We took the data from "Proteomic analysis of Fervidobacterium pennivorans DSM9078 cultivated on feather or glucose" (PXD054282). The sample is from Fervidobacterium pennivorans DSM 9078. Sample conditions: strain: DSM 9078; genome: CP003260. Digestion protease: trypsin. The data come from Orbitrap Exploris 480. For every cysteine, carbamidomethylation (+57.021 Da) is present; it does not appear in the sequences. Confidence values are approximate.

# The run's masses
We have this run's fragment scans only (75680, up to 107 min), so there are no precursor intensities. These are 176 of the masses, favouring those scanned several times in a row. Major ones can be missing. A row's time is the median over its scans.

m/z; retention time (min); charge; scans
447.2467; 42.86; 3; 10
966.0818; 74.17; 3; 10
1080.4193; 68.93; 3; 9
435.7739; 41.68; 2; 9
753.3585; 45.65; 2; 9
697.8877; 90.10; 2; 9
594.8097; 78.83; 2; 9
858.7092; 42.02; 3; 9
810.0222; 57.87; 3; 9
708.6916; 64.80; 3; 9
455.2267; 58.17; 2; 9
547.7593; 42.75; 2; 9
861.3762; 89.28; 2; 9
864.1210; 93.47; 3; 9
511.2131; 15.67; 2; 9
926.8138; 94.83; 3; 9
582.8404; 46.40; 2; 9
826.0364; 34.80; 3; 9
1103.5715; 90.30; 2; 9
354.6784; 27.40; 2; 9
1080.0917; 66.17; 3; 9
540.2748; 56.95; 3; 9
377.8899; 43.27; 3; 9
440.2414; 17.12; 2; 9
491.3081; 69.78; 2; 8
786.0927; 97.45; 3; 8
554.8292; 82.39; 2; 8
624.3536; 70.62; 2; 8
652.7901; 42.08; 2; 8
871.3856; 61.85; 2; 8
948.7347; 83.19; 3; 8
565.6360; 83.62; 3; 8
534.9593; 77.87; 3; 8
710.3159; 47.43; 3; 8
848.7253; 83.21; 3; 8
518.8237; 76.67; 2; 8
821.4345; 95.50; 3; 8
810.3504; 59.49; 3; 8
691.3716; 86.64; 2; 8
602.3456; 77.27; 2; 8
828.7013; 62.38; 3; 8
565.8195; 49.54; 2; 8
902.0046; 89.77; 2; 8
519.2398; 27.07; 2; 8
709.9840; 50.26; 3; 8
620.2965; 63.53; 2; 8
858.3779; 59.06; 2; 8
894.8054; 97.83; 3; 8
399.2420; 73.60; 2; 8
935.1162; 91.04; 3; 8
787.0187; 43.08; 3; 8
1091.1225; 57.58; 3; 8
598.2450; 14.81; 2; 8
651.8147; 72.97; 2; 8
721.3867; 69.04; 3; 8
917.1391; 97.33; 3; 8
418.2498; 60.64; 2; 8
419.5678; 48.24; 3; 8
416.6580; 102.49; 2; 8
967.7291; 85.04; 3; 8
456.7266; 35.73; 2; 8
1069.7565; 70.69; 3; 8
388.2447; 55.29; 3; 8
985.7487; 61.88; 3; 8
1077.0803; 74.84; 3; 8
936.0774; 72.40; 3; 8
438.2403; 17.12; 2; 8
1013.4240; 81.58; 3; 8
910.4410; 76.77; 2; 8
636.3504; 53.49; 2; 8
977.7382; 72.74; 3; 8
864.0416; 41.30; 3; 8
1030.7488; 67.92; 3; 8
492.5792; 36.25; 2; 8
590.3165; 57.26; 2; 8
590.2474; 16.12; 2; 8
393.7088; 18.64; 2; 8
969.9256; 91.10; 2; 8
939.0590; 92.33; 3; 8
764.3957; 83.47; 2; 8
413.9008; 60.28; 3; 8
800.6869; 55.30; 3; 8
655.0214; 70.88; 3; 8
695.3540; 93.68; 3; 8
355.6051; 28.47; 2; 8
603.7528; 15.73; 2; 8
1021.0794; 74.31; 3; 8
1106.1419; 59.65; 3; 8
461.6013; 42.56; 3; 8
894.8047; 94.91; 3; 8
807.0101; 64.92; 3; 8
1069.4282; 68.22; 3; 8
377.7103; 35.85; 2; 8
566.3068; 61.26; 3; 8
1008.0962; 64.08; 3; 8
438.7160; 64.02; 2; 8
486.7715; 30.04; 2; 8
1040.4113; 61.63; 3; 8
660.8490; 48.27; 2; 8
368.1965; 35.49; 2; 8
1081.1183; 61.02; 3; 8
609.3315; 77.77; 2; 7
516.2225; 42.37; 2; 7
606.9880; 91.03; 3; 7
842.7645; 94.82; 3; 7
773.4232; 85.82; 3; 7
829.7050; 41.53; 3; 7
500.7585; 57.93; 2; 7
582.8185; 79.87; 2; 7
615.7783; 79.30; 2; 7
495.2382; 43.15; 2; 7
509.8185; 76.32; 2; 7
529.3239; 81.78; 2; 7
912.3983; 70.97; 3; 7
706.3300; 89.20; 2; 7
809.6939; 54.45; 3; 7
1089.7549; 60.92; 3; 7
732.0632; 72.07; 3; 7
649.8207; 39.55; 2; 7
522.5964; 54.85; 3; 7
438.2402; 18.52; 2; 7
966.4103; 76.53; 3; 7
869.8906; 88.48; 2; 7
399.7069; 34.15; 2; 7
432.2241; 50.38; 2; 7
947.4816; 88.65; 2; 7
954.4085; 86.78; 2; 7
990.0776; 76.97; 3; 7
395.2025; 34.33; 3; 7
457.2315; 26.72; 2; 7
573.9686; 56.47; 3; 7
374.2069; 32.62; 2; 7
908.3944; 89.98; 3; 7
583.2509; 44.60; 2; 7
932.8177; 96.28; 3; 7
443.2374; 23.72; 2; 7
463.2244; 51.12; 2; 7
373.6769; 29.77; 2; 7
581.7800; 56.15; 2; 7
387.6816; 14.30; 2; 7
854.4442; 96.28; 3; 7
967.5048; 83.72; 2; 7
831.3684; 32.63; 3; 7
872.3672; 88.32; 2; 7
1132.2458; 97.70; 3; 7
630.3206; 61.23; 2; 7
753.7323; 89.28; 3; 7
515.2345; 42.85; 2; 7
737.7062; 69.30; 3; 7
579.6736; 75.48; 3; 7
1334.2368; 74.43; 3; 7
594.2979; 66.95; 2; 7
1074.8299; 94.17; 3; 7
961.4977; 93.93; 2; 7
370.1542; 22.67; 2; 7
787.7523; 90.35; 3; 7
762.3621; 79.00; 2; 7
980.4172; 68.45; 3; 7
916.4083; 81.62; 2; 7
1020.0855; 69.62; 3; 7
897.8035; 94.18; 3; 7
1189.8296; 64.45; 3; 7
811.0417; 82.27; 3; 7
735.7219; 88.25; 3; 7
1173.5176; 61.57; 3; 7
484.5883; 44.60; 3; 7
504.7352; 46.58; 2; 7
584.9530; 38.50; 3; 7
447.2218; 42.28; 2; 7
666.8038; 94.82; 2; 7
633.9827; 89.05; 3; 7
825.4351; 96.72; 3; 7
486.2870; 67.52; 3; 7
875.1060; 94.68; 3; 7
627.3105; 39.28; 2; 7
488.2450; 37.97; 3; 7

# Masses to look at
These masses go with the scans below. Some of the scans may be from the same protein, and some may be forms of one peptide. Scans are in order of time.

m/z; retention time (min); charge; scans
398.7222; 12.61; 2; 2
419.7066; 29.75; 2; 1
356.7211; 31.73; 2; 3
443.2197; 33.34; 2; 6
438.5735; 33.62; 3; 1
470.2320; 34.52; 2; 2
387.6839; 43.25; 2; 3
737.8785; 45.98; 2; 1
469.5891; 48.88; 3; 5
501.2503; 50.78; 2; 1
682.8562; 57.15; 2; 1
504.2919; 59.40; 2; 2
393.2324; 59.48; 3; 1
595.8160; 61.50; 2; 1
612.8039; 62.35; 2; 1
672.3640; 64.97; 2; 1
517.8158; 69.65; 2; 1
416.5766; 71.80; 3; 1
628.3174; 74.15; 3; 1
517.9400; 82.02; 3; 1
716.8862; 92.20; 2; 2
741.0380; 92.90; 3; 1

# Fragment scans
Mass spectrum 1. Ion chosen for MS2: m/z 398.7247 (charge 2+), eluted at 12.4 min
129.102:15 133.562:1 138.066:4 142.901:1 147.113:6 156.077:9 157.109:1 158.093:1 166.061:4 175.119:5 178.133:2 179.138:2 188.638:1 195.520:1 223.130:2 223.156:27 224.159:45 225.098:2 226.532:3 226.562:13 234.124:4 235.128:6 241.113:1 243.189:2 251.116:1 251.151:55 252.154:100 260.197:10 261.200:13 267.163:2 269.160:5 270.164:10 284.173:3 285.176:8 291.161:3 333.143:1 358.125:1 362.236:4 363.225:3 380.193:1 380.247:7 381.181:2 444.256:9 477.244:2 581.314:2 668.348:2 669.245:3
Possible peptides:
#1 KSHPATR, 70%
Assignments:
| m/z | ion |
|---|---|
| 157.109 | y1-H2O |
| 158.093 | y1-NH3 |
| 175.119 | y1 |
| 291.161 | y5^2 |
| 444.256 | y4 |
| 581.314 | y5 |
| 668.348 | y6 |

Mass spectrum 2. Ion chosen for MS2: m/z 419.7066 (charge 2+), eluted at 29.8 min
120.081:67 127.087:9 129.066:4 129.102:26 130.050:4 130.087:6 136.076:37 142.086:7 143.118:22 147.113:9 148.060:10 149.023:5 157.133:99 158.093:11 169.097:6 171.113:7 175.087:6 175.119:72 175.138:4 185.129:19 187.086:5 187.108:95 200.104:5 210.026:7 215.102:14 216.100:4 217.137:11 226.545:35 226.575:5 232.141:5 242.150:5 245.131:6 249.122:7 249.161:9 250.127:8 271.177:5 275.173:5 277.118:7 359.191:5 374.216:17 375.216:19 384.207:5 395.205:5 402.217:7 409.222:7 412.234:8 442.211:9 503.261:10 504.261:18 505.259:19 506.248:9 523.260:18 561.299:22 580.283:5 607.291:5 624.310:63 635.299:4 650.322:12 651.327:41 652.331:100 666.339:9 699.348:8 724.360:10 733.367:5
Possible peptides:
#1 DVTNSFR, 90%
Assignments:
| m/z | ion |
|---|---|
| 120.081 | immonium F |
| 158.093 | y1-NH3 |
| 175.119 | y1 |
| 187.108 | a2 |
| 215.102 | b2 |
| 409.222 | y3 |
| 523.260 | y4 |
| 624.310 | y5 |

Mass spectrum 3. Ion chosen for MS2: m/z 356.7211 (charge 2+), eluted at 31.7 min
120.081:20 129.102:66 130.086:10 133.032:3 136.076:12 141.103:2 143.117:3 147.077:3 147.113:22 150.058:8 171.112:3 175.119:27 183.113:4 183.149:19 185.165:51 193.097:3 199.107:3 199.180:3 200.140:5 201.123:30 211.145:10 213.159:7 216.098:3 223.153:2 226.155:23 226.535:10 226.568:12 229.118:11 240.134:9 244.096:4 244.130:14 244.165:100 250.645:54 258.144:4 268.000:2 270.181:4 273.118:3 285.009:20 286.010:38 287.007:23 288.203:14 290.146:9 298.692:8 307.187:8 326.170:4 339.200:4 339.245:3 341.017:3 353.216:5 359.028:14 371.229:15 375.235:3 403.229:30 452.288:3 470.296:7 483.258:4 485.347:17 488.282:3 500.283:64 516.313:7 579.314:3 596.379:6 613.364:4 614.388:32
Possible peptides:
#1 LPAGLNK, 40%
Assignments:
| m/z | ion |
|---|---|
| 129.102 | y1-H2O |
| 130.086 | y1-NH3 |
| 147.113 | y1 |
| 183.149 | a2 |
| 211.145 | b2 |
| 244.130 | y2-NH3 |
| 339.200 | b4 |
| 452.288 | b5 |

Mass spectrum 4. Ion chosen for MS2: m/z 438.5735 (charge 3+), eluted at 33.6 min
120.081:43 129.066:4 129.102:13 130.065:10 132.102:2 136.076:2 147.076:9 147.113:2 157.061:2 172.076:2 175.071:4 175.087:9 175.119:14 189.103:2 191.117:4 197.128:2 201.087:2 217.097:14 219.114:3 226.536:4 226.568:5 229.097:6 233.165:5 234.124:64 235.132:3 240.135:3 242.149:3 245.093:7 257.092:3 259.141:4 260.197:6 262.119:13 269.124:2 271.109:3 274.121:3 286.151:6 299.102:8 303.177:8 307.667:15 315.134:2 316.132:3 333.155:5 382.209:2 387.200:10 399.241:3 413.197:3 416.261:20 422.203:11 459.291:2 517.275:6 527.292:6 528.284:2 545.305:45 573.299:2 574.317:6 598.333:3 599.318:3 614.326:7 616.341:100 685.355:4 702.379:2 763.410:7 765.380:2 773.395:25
Possible peptides:
#1 QIISADITSHTK, 85%
Assignments:
| m/z | ion |
|---|---|
| 129.102 | y1-H2O |
| 147.113 | y1 |
| 242.149 | b2 |
| 573.299 | y5 |
Looks chimeric with: NFAELQR (2+), giving y1 175.119, b2 262.119, y2 303.177, b3 333.155, y3 416.261, y4 545.305, y5 616.341, y6 763.410

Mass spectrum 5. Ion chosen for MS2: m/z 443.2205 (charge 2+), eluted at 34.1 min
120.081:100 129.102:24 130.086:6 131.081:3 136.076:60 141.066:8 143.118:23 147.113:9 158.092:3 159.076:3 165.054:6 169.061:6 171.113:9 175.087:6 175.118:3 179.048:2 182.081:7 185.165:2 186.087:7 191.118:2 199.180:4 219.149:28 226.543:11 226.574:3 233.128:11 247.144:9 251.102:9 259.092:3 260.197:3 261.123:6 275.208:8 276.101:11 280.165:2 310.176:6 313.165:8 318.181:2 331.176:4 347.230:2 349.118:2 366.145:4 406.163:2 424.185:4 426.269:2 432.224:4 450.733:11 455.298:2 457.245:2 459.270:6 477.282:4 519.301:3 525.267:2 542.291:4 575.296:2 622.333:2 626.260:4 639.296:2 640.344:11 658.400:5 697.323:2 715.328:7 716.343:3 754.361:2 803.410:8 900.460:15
Possible peptides:
#1 AVEEFYK, 55%
Assignments:
| m/z | ion |
|---|---|
| 120.081 | immonium F |
| 129.102 | y1-H2O |
| 130.086 | y1-NH3 |
| 136.076 | immonium Y |
| 143.118 | a2 |
| 147.113 | y1 |
| 171.113 | b2 |
| 259.092 | internal-EE |
| 310.176 | y2 |
| 406.163 | internal-EEF |
| 457.245 | y3 |
| 697.323 | y5-H2O |
| 715.328 | y5 |

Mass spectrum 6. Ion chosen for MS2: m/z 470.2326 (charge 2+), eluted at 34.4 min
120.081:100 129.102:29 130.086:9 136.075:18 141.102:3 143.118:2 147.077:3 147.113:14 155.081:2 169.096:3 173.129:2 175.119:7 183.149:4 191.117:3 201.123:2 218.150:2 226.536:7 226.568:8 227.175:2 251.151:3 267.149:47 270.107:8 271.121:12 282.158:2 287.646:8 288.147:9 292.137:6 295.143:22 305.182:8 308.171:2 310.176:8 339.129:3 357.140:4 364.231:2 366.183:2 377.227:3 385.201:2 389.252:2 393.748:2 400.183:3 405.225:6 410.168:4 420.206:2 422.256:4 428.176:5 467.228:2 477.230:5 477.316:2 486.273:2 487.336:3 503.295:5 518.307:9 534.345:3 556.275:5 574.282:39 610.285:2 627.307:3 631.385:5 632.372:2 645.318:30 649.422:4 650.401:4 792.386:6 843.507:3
Possible peptides:
#1 FFAPGDSAK, 99%
Assignments:
| m/z | ion |
|---|---|
| 120.081 | immonium F |
| 129.102 | y1-H2O |
| 130.086 | y1-NH3 |
| 141.102 | internal-AP-CO |
| 147.113 | y1 |
| 155.081 | internal-PG |
| 169.096 | internal-AP |
| 201.123 | y2-NH3 |
| 218.150 | y2 |
| 267.149 | a2 |
| 270.107 | internal-PGD |
| 287.646 | y6^2 |
| 295.143 | b2 |
| 305.182 | y3 |
| 357.140 | internal-PGDS |
| 366.183 | b3 |
| 420.206 | y4 |
| 428.176 | internal-PGDSA |
| 477.230 | y5 |
| 556.275 | y6-H2O |
| 574.282 | y6 |
| 627.307 | y7-H2O |
| 645.318 | y7 |
| 792.386 | y8 |

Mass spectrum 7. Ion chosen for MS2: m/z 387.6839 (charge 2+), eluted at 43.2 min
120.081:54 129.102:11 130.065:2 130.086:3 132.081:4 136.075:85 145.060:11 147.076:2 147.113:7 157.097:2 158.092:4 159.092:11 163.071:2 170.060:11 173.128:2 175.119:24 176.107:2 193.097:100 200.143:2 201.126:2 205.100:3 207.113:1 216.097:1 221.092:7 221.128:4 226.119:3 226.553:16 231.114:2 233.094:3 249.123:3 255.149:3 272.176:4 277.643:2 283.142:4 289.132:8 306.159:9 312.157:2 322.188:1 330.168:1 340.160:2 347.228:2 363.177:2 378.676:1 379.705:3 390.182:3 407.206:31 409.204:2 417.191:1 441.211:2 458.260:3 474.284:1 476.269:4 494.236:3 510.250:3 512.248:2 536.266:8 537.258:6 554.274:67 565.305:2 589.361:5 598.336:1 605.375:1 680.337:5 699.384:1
Possible peptides: not identified

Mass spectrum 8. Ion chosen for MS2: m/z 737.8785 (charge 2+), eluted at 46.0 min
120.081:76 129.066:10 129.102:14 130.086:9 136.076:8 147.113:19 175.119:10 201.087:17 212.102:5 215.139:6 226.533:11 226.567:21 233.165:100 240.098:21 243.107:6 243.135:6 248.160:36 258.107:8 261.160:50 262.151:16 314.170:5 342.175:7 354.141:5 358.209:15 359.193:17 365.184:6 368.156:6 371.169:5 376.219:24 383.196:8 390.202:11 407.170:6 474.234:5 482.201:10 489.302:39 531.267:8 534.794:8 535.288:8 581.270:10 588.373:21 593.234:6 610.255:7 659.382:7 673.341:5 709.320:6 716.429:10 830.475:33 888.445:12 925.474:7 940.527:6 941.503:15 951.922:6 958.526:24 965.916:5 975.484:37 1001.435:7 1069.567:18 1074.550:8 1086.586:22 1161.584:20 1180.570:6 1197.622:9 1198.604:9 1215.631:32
Possible peptides:
#1 EAISVSNDTLAQAR, 90%
Assignments:
| m/z | ion |
|---|---|
| 175.119 | y1 |
| 201.087 | b2 |
| 314.170 | b3 |
| 383.196 | b4-H2O |
| 659.382 | y6 |
| 888.445 | y8 |
| 975.484 | y9 |
| 1074.550 | y10 |
| 1161.584 | y11 |
Looks chimeric with: FLEQQNQVLQTK (2+), giving y1 147.113, y2 248.160, b2 261.160, y3 376.219, b3 390.202, y4 489.302, y5 588.373, y6 716.429, y7 830.475, y8 958.526, y9 1086.586, y10 1215.631

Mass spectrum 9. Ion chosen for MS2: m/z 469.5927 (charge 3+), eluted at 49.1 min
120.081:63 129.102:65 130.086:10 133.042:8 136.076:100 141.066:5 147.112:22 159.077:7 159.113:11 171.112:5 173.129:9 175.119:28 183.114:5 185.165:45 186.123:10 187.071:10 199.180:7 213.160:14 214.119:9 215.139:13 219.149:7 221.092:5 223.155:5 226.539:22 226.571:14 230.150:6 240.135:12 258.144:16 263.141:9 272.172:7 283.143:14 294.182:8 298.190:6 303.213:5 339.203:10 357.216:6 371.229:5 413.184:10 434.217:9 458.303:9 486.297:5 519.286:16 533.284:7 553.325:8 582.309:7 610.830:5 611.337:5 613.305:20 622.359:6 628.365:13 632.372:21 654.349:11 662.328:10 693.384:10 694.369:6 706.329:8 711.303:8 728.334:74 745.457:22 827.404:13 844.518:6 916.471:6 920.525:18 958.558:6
Possible peptides:
#1 YGEVNVLLSEKR, 99%
Assignments:
| m/z | ion |
|---|---|
| 136.076 | immonium Y |
| 175.119 | y1 |
| 221.092 | b2 |
| 303.213 | y2 |
| 519.286 | y4 |
| 622.359 | y11^2 |
| 632.372 | y5 |
| 745.457 | y6 |
| 844.518 | y7 |
| 958.558 | y8 |

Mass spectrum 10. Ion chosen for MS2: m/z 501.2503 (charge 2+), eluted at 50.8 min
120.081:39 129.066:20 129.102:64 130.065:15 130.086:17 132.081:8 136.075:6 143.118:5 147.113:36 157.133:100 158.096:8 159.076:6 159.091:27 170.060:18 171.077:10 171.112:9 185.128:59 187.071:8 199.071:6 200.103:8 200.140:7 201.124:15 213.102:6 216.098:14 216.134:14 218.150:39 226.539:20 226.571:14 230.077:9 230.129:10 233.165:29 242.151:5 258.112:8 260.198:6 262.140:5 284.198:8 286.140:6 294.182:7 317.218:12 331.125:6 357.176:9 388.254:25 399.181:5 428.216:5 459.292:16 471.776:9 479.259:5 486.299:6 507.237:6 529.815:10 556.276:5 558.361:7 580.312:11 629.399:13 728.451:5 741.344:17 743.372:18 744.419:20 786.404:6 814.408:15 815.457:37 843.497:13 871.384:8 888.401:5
Possible peptides:
#1 WAYTGQFK picked at isotope +1, 90%
Assignments:
| m/z | ion |
|---|---|
| 120.081 | immonium F |
| 129.102 | y1-H2O |
| 130.086 | y1-NH3 |
| 136.075 | immonium Y |
| 147.113 | y1 |
| 159.091 | immonium W |
| 230.129 | a2 |
| 294.182 | y2 |
| 479.259 | y4 |
| 580.312 | y5 |
| 743.372 | y6 |
| 814.408 | y7 |
Looks chimeric with: ALADAVAQIK (2+), giving b2 185.128, y2 260.198, y3 388.254, y4 459.292, y5 558.361, y6 629.399, y7 744.419, y8 815.457

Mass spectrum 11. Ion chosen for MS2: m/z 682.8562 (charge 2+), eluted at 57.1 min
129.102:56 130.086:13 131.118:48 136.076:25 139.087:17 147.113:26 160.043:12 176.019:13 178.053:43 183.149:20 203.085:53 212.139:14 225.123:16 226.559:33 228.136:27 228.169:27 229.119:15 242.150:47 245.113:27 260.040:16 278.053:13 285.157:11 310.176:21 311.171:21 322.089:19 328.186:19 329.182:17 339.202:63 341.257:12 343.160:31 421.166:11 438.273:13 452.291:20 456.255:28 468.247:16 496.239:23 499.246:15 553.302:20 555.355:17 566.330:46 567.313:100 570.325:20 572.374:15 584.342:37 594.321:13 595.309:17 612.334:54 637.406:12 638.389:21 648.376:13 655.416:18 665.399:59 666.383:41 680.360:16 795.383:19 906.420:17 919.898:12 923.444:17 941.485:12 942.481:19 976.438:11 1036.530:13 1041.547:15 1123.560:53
Possible peptides:
#1 LQSLQDYEQLK, 99%
Assignments:
| m/z | ion |
|---|---|
| 129.102 | y1-H2O |
| 130.086 | y1-NH3 |
| 136.076 | immonium Y |
| 147.113 | y1 |
| 225.123 | b2-NH3 |
| 242.150 | b2 |
| 311.171 | b3-H2O |
| 329.182 | b3 |
| 553.302 | b5-NH3 |
| 570.325 | b5 |
| 680.360 | y5 |
| 795.383 | y6 |
| 906.420 | y7-NH3 |
| 923.444 | y7 |
| 1036.530 | y8 |
| 1123.560 | y9 |

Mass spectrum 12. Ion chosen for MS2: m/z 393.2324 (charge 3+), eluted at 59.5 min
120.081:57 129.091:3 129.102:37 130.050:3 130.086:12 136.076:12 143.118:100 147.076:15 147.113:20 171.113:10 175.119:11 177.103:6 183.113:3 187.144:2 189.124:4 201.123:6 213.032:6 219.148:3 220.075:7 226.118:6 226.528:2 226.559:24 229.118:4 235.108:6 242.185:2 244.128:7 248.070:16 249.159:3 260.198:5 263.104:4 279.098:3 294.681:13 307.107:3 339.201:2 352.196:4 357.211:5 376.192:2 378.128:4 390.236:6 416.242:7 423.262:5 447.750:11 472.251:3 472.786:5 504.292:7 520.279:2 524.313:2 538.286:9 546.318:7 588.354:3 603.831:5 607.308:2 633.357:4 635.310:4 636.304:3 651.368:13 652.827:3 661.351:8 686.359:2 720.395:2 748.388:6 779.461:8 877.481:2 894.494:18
Possible peptides:
#1 GIIDKIDYIK, 99%
Assignments:
| m/z | ion |
|---|---|
| 129.102 | y1-H2O |
| 130.086 | y1-NH3 |
| 136.076 | immonium Y |
| 143.118 | a2 |
| 147.113 | y1 |
| 171.113 | b2 |
| 201.123 | internal-ID-CO |
| 229.118 | internal-ID |
| 242.185 | y2-H2O |
| 244.128 | internal-DK |
| 260.198 | y2 |
| 279.098 | internal-DY |
| 357.211 | internal-IDK |
| 390.236 | y6^2 |
| 423.262 | y3 |
| 447.750 | y7^2 |
| 504.292 | y8^2 |
| 520.279 | y4-H2O |
| 538.286 | y4 |
| 633.357 | y5-H2O |
| 651.368 | y5 |
| 779.461 | y6 |
| 894.494 | y7 |

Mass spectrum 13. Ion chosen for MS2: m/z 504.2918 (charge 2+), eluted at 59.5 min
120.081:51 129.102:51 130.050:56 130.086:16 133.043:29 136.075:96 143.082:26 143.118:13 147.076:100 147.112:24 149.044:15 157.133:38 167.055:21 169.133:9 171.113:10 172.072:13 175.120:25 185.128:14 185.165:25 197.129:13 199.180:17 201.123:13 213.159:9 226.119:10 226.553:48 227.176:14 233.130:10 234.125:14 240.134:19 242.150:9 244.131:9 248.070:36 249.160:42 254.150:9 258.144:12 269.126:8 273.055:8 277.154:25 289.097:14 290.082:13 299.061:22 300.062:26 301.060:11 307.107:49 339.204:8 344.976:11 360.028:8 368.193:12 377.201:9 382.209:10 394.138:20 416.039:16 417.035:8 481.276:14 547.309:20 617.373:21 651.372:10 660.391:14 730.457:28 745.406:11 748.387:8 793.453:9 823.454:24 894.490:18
Possible peptides:
#1 ALYLGLTEK, 85%
Assignments:
| m/z | ion |
|---|---|
| 129.102 | y1-H2O |
| 130.086 | y1-NH3 |
| 136.075 | immonium Y |
| 147.112 | y1 |
| 157.133 | a2 |
| 185.128 | b2 |
| 258.144 | y2-H2O |
| 377.201 | y3 |
| 547.309 | y5 |
| 660.391 | y6 |
| 823.454 | y7 |

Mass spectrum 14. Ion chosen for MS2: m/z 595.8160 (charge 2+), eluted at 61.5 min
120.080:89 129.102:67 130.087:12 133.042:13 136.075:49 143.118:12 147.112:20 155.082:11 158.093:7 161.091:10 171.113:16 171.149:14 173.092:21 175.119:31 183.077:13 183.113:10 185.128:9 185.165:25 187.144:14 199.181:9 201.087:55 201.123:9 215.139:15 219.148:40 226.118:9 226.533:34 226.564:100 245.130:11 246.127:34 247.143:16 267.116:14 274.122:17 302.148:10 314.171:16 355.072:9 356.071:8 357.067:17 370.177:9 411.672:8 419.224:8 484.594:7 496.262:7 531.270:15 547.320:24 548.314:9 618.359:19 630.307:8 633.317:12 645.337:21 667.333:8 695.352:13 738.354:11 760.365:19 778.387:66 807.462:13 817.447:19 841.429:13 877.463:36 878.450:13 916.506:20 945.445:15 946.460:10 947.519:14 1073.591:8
Possible peptides:
#1 EALVCAGPFVK, 99%
Assignments:
| m/z | ion |
|---|---|
| 120.080 | immonium F |
| 129.102 | y1-H2O |
| 130.087 | y1-NH3 |
| 133.042 | immonium C(cam) |
| 147.112 | y1 |
| 173.092 | a2 |
| 183.077 | b2-H2O |
| 201.087 | b2 |
| 226.118 | internal-AGP |
| 302.148 | internal-GPF |
| 314.171 | b3 |
| 547.320 | y5 |
| 618.359 | y6 |
| 778.387 | y7 |
| 877.463 | y8 |
| 945.445 | b9 |

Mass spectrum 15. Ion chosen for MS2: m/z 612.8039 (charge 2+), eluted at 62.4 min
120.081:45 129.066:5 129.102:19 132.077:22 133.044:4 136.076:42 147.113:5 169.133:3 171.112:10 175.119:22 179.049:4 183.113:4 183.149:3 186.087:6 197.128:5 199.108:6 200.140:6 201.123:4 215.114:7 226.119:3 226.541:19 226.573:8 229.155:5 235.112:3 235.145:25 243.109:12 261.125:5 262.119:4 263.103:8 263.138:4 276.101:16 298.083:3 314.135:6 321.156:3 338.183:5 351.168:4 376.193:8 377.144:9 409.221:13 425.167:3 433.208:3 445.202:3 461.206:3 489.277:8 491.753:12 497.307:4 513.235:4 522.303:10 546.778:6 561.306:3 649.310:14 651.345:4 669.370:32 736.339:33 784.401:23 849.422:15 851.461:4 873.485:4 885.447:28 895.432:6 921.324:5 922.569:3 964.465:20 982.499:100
Possible peptides:
#1 GGQPTDFLAYR, 99%
Assignments:
| m/z | ion |
|---|---|
| 120.081 | immonium F |
| 136.076 | immonium Y |
| 171.112 | internal-PT-CO |
| 175.119 | y1 |
| 186.087 | internal-GQ |
| 199.108 | internal-PT |
| 215.114 | a3 |
| 226.119 | internal-QP |
| 243.109 | b3 |
| 263.103 | internal-DF |
| 314.135 | internal-PTD |
| 321.156 | y2-NH3 |
| 338.183 | y2 |
| 409.221 | y3 |
| 461.206 | internal-PTDF |
| 491.753 | y8^2 |
| 522.303 | y4 |
| 546.778 | y9-H2O^2 |
| 669.370 | y5 |
| 784.401 | y6 |
| 885.447 | y7 |
| 982.499 | y8 |

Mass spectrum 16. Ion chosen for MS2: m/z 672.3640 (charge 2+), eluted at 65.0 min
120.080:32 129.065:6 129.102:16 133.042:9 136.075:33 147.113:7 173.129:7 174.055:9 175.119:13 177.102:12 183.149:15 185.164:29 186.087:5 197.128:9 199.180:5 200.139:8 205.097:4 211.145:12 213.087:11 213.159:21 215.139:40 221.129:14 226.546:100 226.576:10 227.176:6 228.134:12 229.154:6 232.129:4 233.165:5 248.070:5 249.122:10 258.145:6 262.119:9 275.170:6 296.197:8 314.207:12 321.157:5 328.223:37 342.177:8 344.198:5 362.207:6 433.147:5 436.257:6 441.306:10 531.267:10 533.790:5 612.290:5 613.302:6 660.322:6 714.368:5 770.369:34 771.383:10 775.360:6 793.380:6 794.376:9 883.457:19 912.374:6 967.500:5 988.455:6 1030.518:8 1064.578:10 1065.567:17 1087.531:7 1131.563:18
Possible peptides:
#1 VLTFLGTSSYQK, 99%
Assignments:
| m/z | ion |
|---|---|
| 120.080 | immonium F |
| 129.102 | y1-H2O |
| 136.075 | immonium Y |
| 147.113 | y1 |
| 185.164 | a2 |
| 213.159 | b2 |
| 258.145 | y2-NH3 |
| 275.170 | y2 |
| 296.197 | b3-H2O |
| 314.207 | b3 |
| 344.198 | internal-LTF-H2O |
| 362.207 | internal-LTF |
| 612.290 | y5 |
| 770.369 | y7 |
| 883.457 | y8 |
| 1030.518 | y9 |
| 1131.563 | y10 |

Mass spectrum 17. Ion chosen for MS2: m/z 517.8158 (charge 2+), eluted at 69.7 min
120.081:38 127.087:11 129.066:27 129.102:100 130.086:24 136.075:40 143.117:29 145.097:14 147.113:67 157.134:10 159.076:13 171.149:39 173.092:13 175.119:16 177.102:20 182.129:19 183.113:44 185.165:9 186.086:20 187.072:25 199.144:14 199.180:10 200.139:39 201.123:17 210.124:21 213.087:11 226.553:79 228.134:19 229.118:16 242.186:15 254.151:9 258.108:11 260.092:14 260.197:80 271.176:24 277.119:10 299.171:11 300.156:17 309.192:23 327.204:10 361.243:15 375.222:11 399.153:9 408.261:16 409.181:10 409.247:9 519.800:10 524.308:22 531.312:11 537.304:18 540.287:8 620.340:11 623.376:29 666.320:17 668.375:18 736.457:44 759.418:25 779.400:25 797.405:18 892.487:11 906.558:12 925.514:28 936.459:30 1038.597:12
Possible peptides:
#1 GAGLLVYTLK, 99%
Assignments:
| m/z | ion |
|---|---|
| 129.066 | b2 |
| 129.102 | y1-H2O |
| 130.086 | y1-NH3 |
| 136.075 | immonium Y |
| 147.113 | y1 |
| 186.086 | b3 |
| 242.186 | y2-H2O |
| 260.197 | y2 |
| 271.176 | a4 |
| 299.171 | b4 |
| 361.243 | y3 |
| 524.308 | y4 |
| 623.376 | y5 |
| 736.457 | y6 |
| 906.558 | y8 |

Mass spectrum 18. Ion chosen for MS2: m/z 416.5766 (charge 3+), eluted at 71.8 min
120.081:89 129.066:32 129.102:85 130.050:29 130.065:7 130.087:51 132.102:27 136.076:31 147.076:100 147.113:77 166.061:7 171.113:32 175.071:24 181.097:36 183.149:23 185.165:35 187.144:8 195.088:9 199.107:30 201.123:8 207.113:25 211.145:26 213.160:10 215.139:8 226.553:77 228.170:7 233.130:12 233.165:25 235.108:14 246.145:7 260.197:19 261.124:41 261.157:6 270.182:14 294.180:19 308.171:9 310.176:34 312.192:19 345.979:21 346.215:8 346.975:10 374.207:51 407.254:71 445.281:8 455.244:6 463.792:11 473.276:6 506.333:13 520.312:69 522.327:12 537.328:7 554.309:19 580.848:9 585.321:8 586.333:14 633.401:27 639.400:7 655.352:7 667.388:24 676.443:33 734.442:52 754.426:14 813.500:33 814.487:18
Possible peptides:
#1 SSFIHGIVFLK, 99%
Assignments:
| m/z | ion |
|---|---|
| 120.081 | immonium F |
| 129.102 | y1-H2O |
| 130.087 | y1-NH3 |
| 147.076 | a2 |
| 147.113 | y1 |
| 175.071 | b2 |
| 260.197 | y2 |
| 270.182 | internal-GIV |
| 308.171 | internal-IHG |
| 407.254 | y7^2 |
| 455.244 | internal-FIHG |
| 463.792 | y8^2 |
| 506.333 | y4 |
| 537.328 | y9^2 |
| 580.848 | y10^2 |
| 676.443 | y6 |
| 813.500 | y7 |

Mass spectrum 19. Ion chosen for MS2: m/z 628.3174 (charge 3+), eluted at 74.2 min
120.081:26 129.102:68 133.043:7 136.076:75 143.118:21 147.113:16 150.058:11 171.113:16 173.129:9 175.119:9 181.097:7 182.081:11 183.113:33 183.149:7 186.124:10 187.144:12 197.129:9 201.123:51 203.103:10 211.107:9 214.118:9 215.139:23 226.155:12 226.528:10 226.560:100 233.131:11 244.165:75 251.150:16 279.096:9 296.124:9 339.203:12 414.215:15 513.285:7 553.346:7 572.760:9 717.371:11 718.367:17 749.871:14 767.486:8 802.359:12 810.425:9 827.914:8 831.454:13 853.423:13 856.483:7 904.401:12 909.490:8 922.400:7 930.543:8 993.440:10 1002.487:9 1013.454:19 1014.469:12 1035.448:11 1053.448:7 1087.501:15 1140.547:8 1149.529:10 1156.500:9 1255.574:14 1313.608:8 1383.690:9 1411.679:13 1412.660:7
Possible peptides:
#1 EVGVDGFRVDTAMYVPK, 90%
Assignments:
| m/z | ion |
|---|---|
| 120.081 | immonium F |
| 129.102 | y1-H2O |
| 136.076 | immonium Y |
| 147.113 | y1 |
| 201.123 | a2 |
| 211.107 | b2-H2O |
| 226.155 | y2-H2O |
| 244.165 | y2 |
| 749.871 | y13^2 |
| 827.914 | y15^2 |

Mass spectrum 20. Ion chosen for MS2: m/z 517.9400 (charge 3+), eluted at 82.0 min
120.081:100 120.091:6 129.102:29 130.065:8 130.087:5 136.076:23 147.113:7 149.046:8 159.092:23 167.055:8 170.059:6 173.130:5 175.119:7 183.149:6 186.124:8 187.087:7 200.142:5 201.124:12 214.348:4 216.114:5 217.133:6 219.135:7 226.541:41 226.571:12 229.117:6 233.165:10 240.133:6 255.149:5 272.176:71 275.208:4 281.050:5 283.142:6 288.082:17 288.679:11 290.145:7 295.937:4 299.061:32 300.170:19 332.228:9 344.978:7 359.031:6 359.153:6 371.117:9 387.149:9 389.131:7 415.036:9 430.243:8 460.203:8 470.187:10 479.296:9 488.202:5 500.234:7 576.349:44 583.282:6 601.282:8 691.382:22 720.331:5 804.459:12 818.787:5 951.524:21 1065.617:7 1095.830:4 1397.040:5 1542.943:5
Possible peptides:
#1 TN[Deamidated]GDVIFIDPFGKK, 95%
Assignments:
| m/z | ion |
|---|---|
| 120.081 | immonium F |
| 129.102 | y1-H2O |
| 130.087 | y1-NH3 |
| 147.113 | y1 |
| 275.208 | y2 |
| 288.082 | internal-N[Deamidated]GD |
| 288.679 | y5^2 |
| 332.228 | y3 |
| 371.117 | b4-H2O |
| 387.149 | internal-N[Deamidated]GDV |
| 389.131 | b4 |
| 430.243 | internal-PFGK |
| 460.203 | a5 |
| 470.187 | b5-H2O |
| 479.296 | y4 |
| 488.202 | b5 |
| 576.349 | y5 |
| 601.282 | b6 |
| 691.382 | y6 |
| 804.459 | y7 |
| 951.524 | y8 |

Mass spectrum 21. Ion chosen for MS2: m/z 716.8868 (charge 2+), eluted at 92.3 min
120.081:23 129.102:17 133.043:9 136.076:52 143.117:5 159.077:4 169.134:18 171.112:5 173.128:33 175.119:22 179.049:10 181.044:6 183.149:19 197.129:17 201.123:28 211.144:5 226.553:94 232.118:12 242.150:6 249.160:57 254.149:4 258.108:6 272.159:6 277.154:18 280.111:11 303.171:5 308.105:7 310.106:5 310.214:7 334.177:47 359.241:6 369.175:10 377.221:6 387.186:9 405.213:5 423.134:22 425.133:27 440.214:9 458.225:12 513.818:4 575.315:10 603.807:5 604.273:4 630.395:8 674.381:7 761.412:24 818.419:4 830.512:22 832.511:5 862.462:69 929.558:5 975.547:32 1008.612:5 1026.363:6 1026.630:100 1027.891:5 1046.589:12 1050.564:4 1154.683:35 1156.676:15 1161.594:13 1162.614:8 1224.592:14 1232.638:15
Possible peptides:
#1 SLADAITSVSEAIR, 99%
Assignments:
| m/z | ion |
|---|---|
| 173.128 | a2 |
| 175.119 | y1 |
| 201.123 | b2 |
| 254.149 | b3-H2O |
| 258.108 | internal-ADA |
| 272.159 | b3 |
| 359.241 | y3 |
| 369.175 | b4-H2O |
| 387.186 | b4 |
| 440.214 | b5-H2O |
| 458.225 | b5 |
| 575.315 | y5 |
| 674.381 | y6 |
| 761.412 | y7 |
| 862.462 | y8 |
| 975.547 | y9 |
| 1046.589 | y10 |
| 1161.594 | y11 |
| 1232.638 | y12 |

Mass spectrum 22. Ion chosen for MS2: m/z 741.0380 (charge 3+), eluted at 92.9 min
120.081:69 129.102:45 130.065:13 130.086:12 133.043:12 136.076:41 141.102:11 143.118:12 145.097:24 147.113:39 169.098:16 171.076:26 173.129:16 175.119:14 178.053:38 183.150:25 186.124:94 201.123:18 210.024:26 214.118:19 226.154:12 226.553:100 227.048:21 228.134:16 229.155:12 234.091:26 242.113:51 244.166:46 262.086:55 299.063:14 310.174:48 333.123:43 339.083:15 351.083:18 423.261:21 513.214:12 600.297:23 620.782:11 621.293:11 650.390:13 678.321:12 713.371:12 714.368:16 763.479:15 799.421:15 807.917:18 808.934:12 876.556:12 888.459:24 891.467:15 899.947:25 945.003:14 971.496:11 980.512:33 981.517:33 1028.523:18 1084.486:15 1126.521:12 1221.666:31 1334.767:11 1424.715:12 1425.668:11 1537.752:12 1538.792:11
Possible peptides:
#1 TCAICGSHLSEELLNILYK, 99%
Assignments:
| m/z | ion |
|---|---|
| 129.102 | y1-H2O |
| 130.086 | y1-NH3 |
| 133.043 | immonium C(cam) |
| 136.076 | immonium Y |
| 147.113 | y1 |
| 234.091 | a2 |
| 262.086 | b2 |
| 310.174 | y2 |
| 333.123 | b3 |
| 423.261 | y3 |
| 650.390 | y5 |
| 763.479 | y6 |
| 799.421 | y14-H2O^2 |
| 876.556 | y7 |
| 888.459 | y15^2 |
| 945.003 | y16^2 |
| 971.496 | y17-H2O^2 |
| 980.512 | y17^2 |
| 1221.666 | y10 |
| 1334.767 | y11 |

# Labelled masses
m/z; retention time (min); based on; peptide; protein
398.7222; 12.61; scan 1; KSHPATR (uncertain); Alpha-amylase (H9UER2), if the peptide is right
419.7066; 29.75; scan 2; DVTNSFR; CRISPR-associated protein, Csx2 family (H9UDL5)
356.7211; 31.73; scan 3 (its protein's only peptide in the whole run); LPAGLNK (only a guess); Iron-regulated ABC transporter membrane component SufB (H9UDZ7), if the peptide is right (rests on one peptide)
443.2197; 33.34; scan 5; AVEEFYK (uncertain); Rad50/SbcC-type AAA domain-containing protein (H9UB07), if the peptide is right
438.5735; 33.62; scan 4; QIISADITSHTK; Rad50/SbcC-type AAA domain-containing protein (H9UB07)
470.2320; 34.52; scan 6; FFAPGDSAK; CRISPR-associated protein, Csx2 family (H9UDL5)
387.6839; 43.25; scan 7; no label; -
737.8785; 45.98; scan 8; EAISVSNDTLAQAR; CRISPR-associated protein, Csx2 family (H9UDL5)
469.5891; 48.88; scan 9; YGEVNVLLSEKR; Alpha-amylase (H9UER2)
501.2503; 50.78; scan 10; WAYTGQFK picked at isotope +1; ABC-type transport system, periplasmic component/surface lipoprotein (H9U9H4)
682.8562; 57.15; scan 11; LQSLQDYEQLK; Rad50/SbcC-type AAA domain-containing protein (H9UB07)
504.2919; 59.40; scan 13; ALYLGLTEK; pullulanase (H9UEA3)
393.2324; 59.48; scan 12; GIIDKIDYIK; Alpha-amylase (H9UER2)
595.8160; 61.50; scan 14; EALVCAGPFVK; dxr
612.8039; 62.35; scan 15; GGQPTDFLAYR; Alpha-amylase (H9UER2)
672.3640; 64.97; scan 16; VLTFLGTSSYQK; CRISPR-associated protein, Csx2 family (H9UDL5)
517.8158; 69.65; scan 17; GAGLLVYTLK; Alpha-amylase (H9UER2)
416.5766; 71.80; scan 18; SSFIHGIVFLK; dxr
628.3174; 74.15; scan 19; EVGVDGFRVDTAMYVPK; Alpha-amylase (H9UER2)
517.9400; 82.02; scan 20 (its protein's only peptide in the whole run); TN[Deamidated]GDVIFIDPFGKK; Uncharacterized protein (H9UDH6) (rests on one peptide)
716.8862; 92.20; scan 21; SLADAITSVSEAIR; CRISPR-associated protein, Csx2 family (H9UDL5)
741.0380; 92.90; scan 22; TCAICGSHLSEELLNILYK; Rad50/SbcC-type AAA domain-containing protein (H9UB07)

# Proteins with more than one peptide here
- Scans 2, 6, 8, 16 and 21: 5 peptides of CRISPR-associated protein, Csx2 family (Ferpe_1541, H9UDL5). These scans cover residues 4-15, 107-113, 205-218, 268-276 and 334-347 of its 531 residues.
- Scans 4, 11 and 22: 3 peptides of Rad50/SbcC-type AAA domain-containing protein (Ferpe_0566, H9UB07). These scans cover residues 273-283, 355-373 and 515-526 of its 663 residues. Scan 5 may belong here too.
- Scans 9, 12, 15, 17 and 19: 5 peptides of Alpha-amylase (Ferpe_1956, H9UER2). These scans cover residues 86-95, 257-273, 340-350 and 453-474 of its 849 residues. Scan 1 may belong here too.
- Scans 14 and 18: 2 peptides of 1-deoxy-D-xylulose 5-phosphate reductoisomerase (dxr, H9UCY6). These scans cover residues 115-125 and 228-238 of its 376 residues.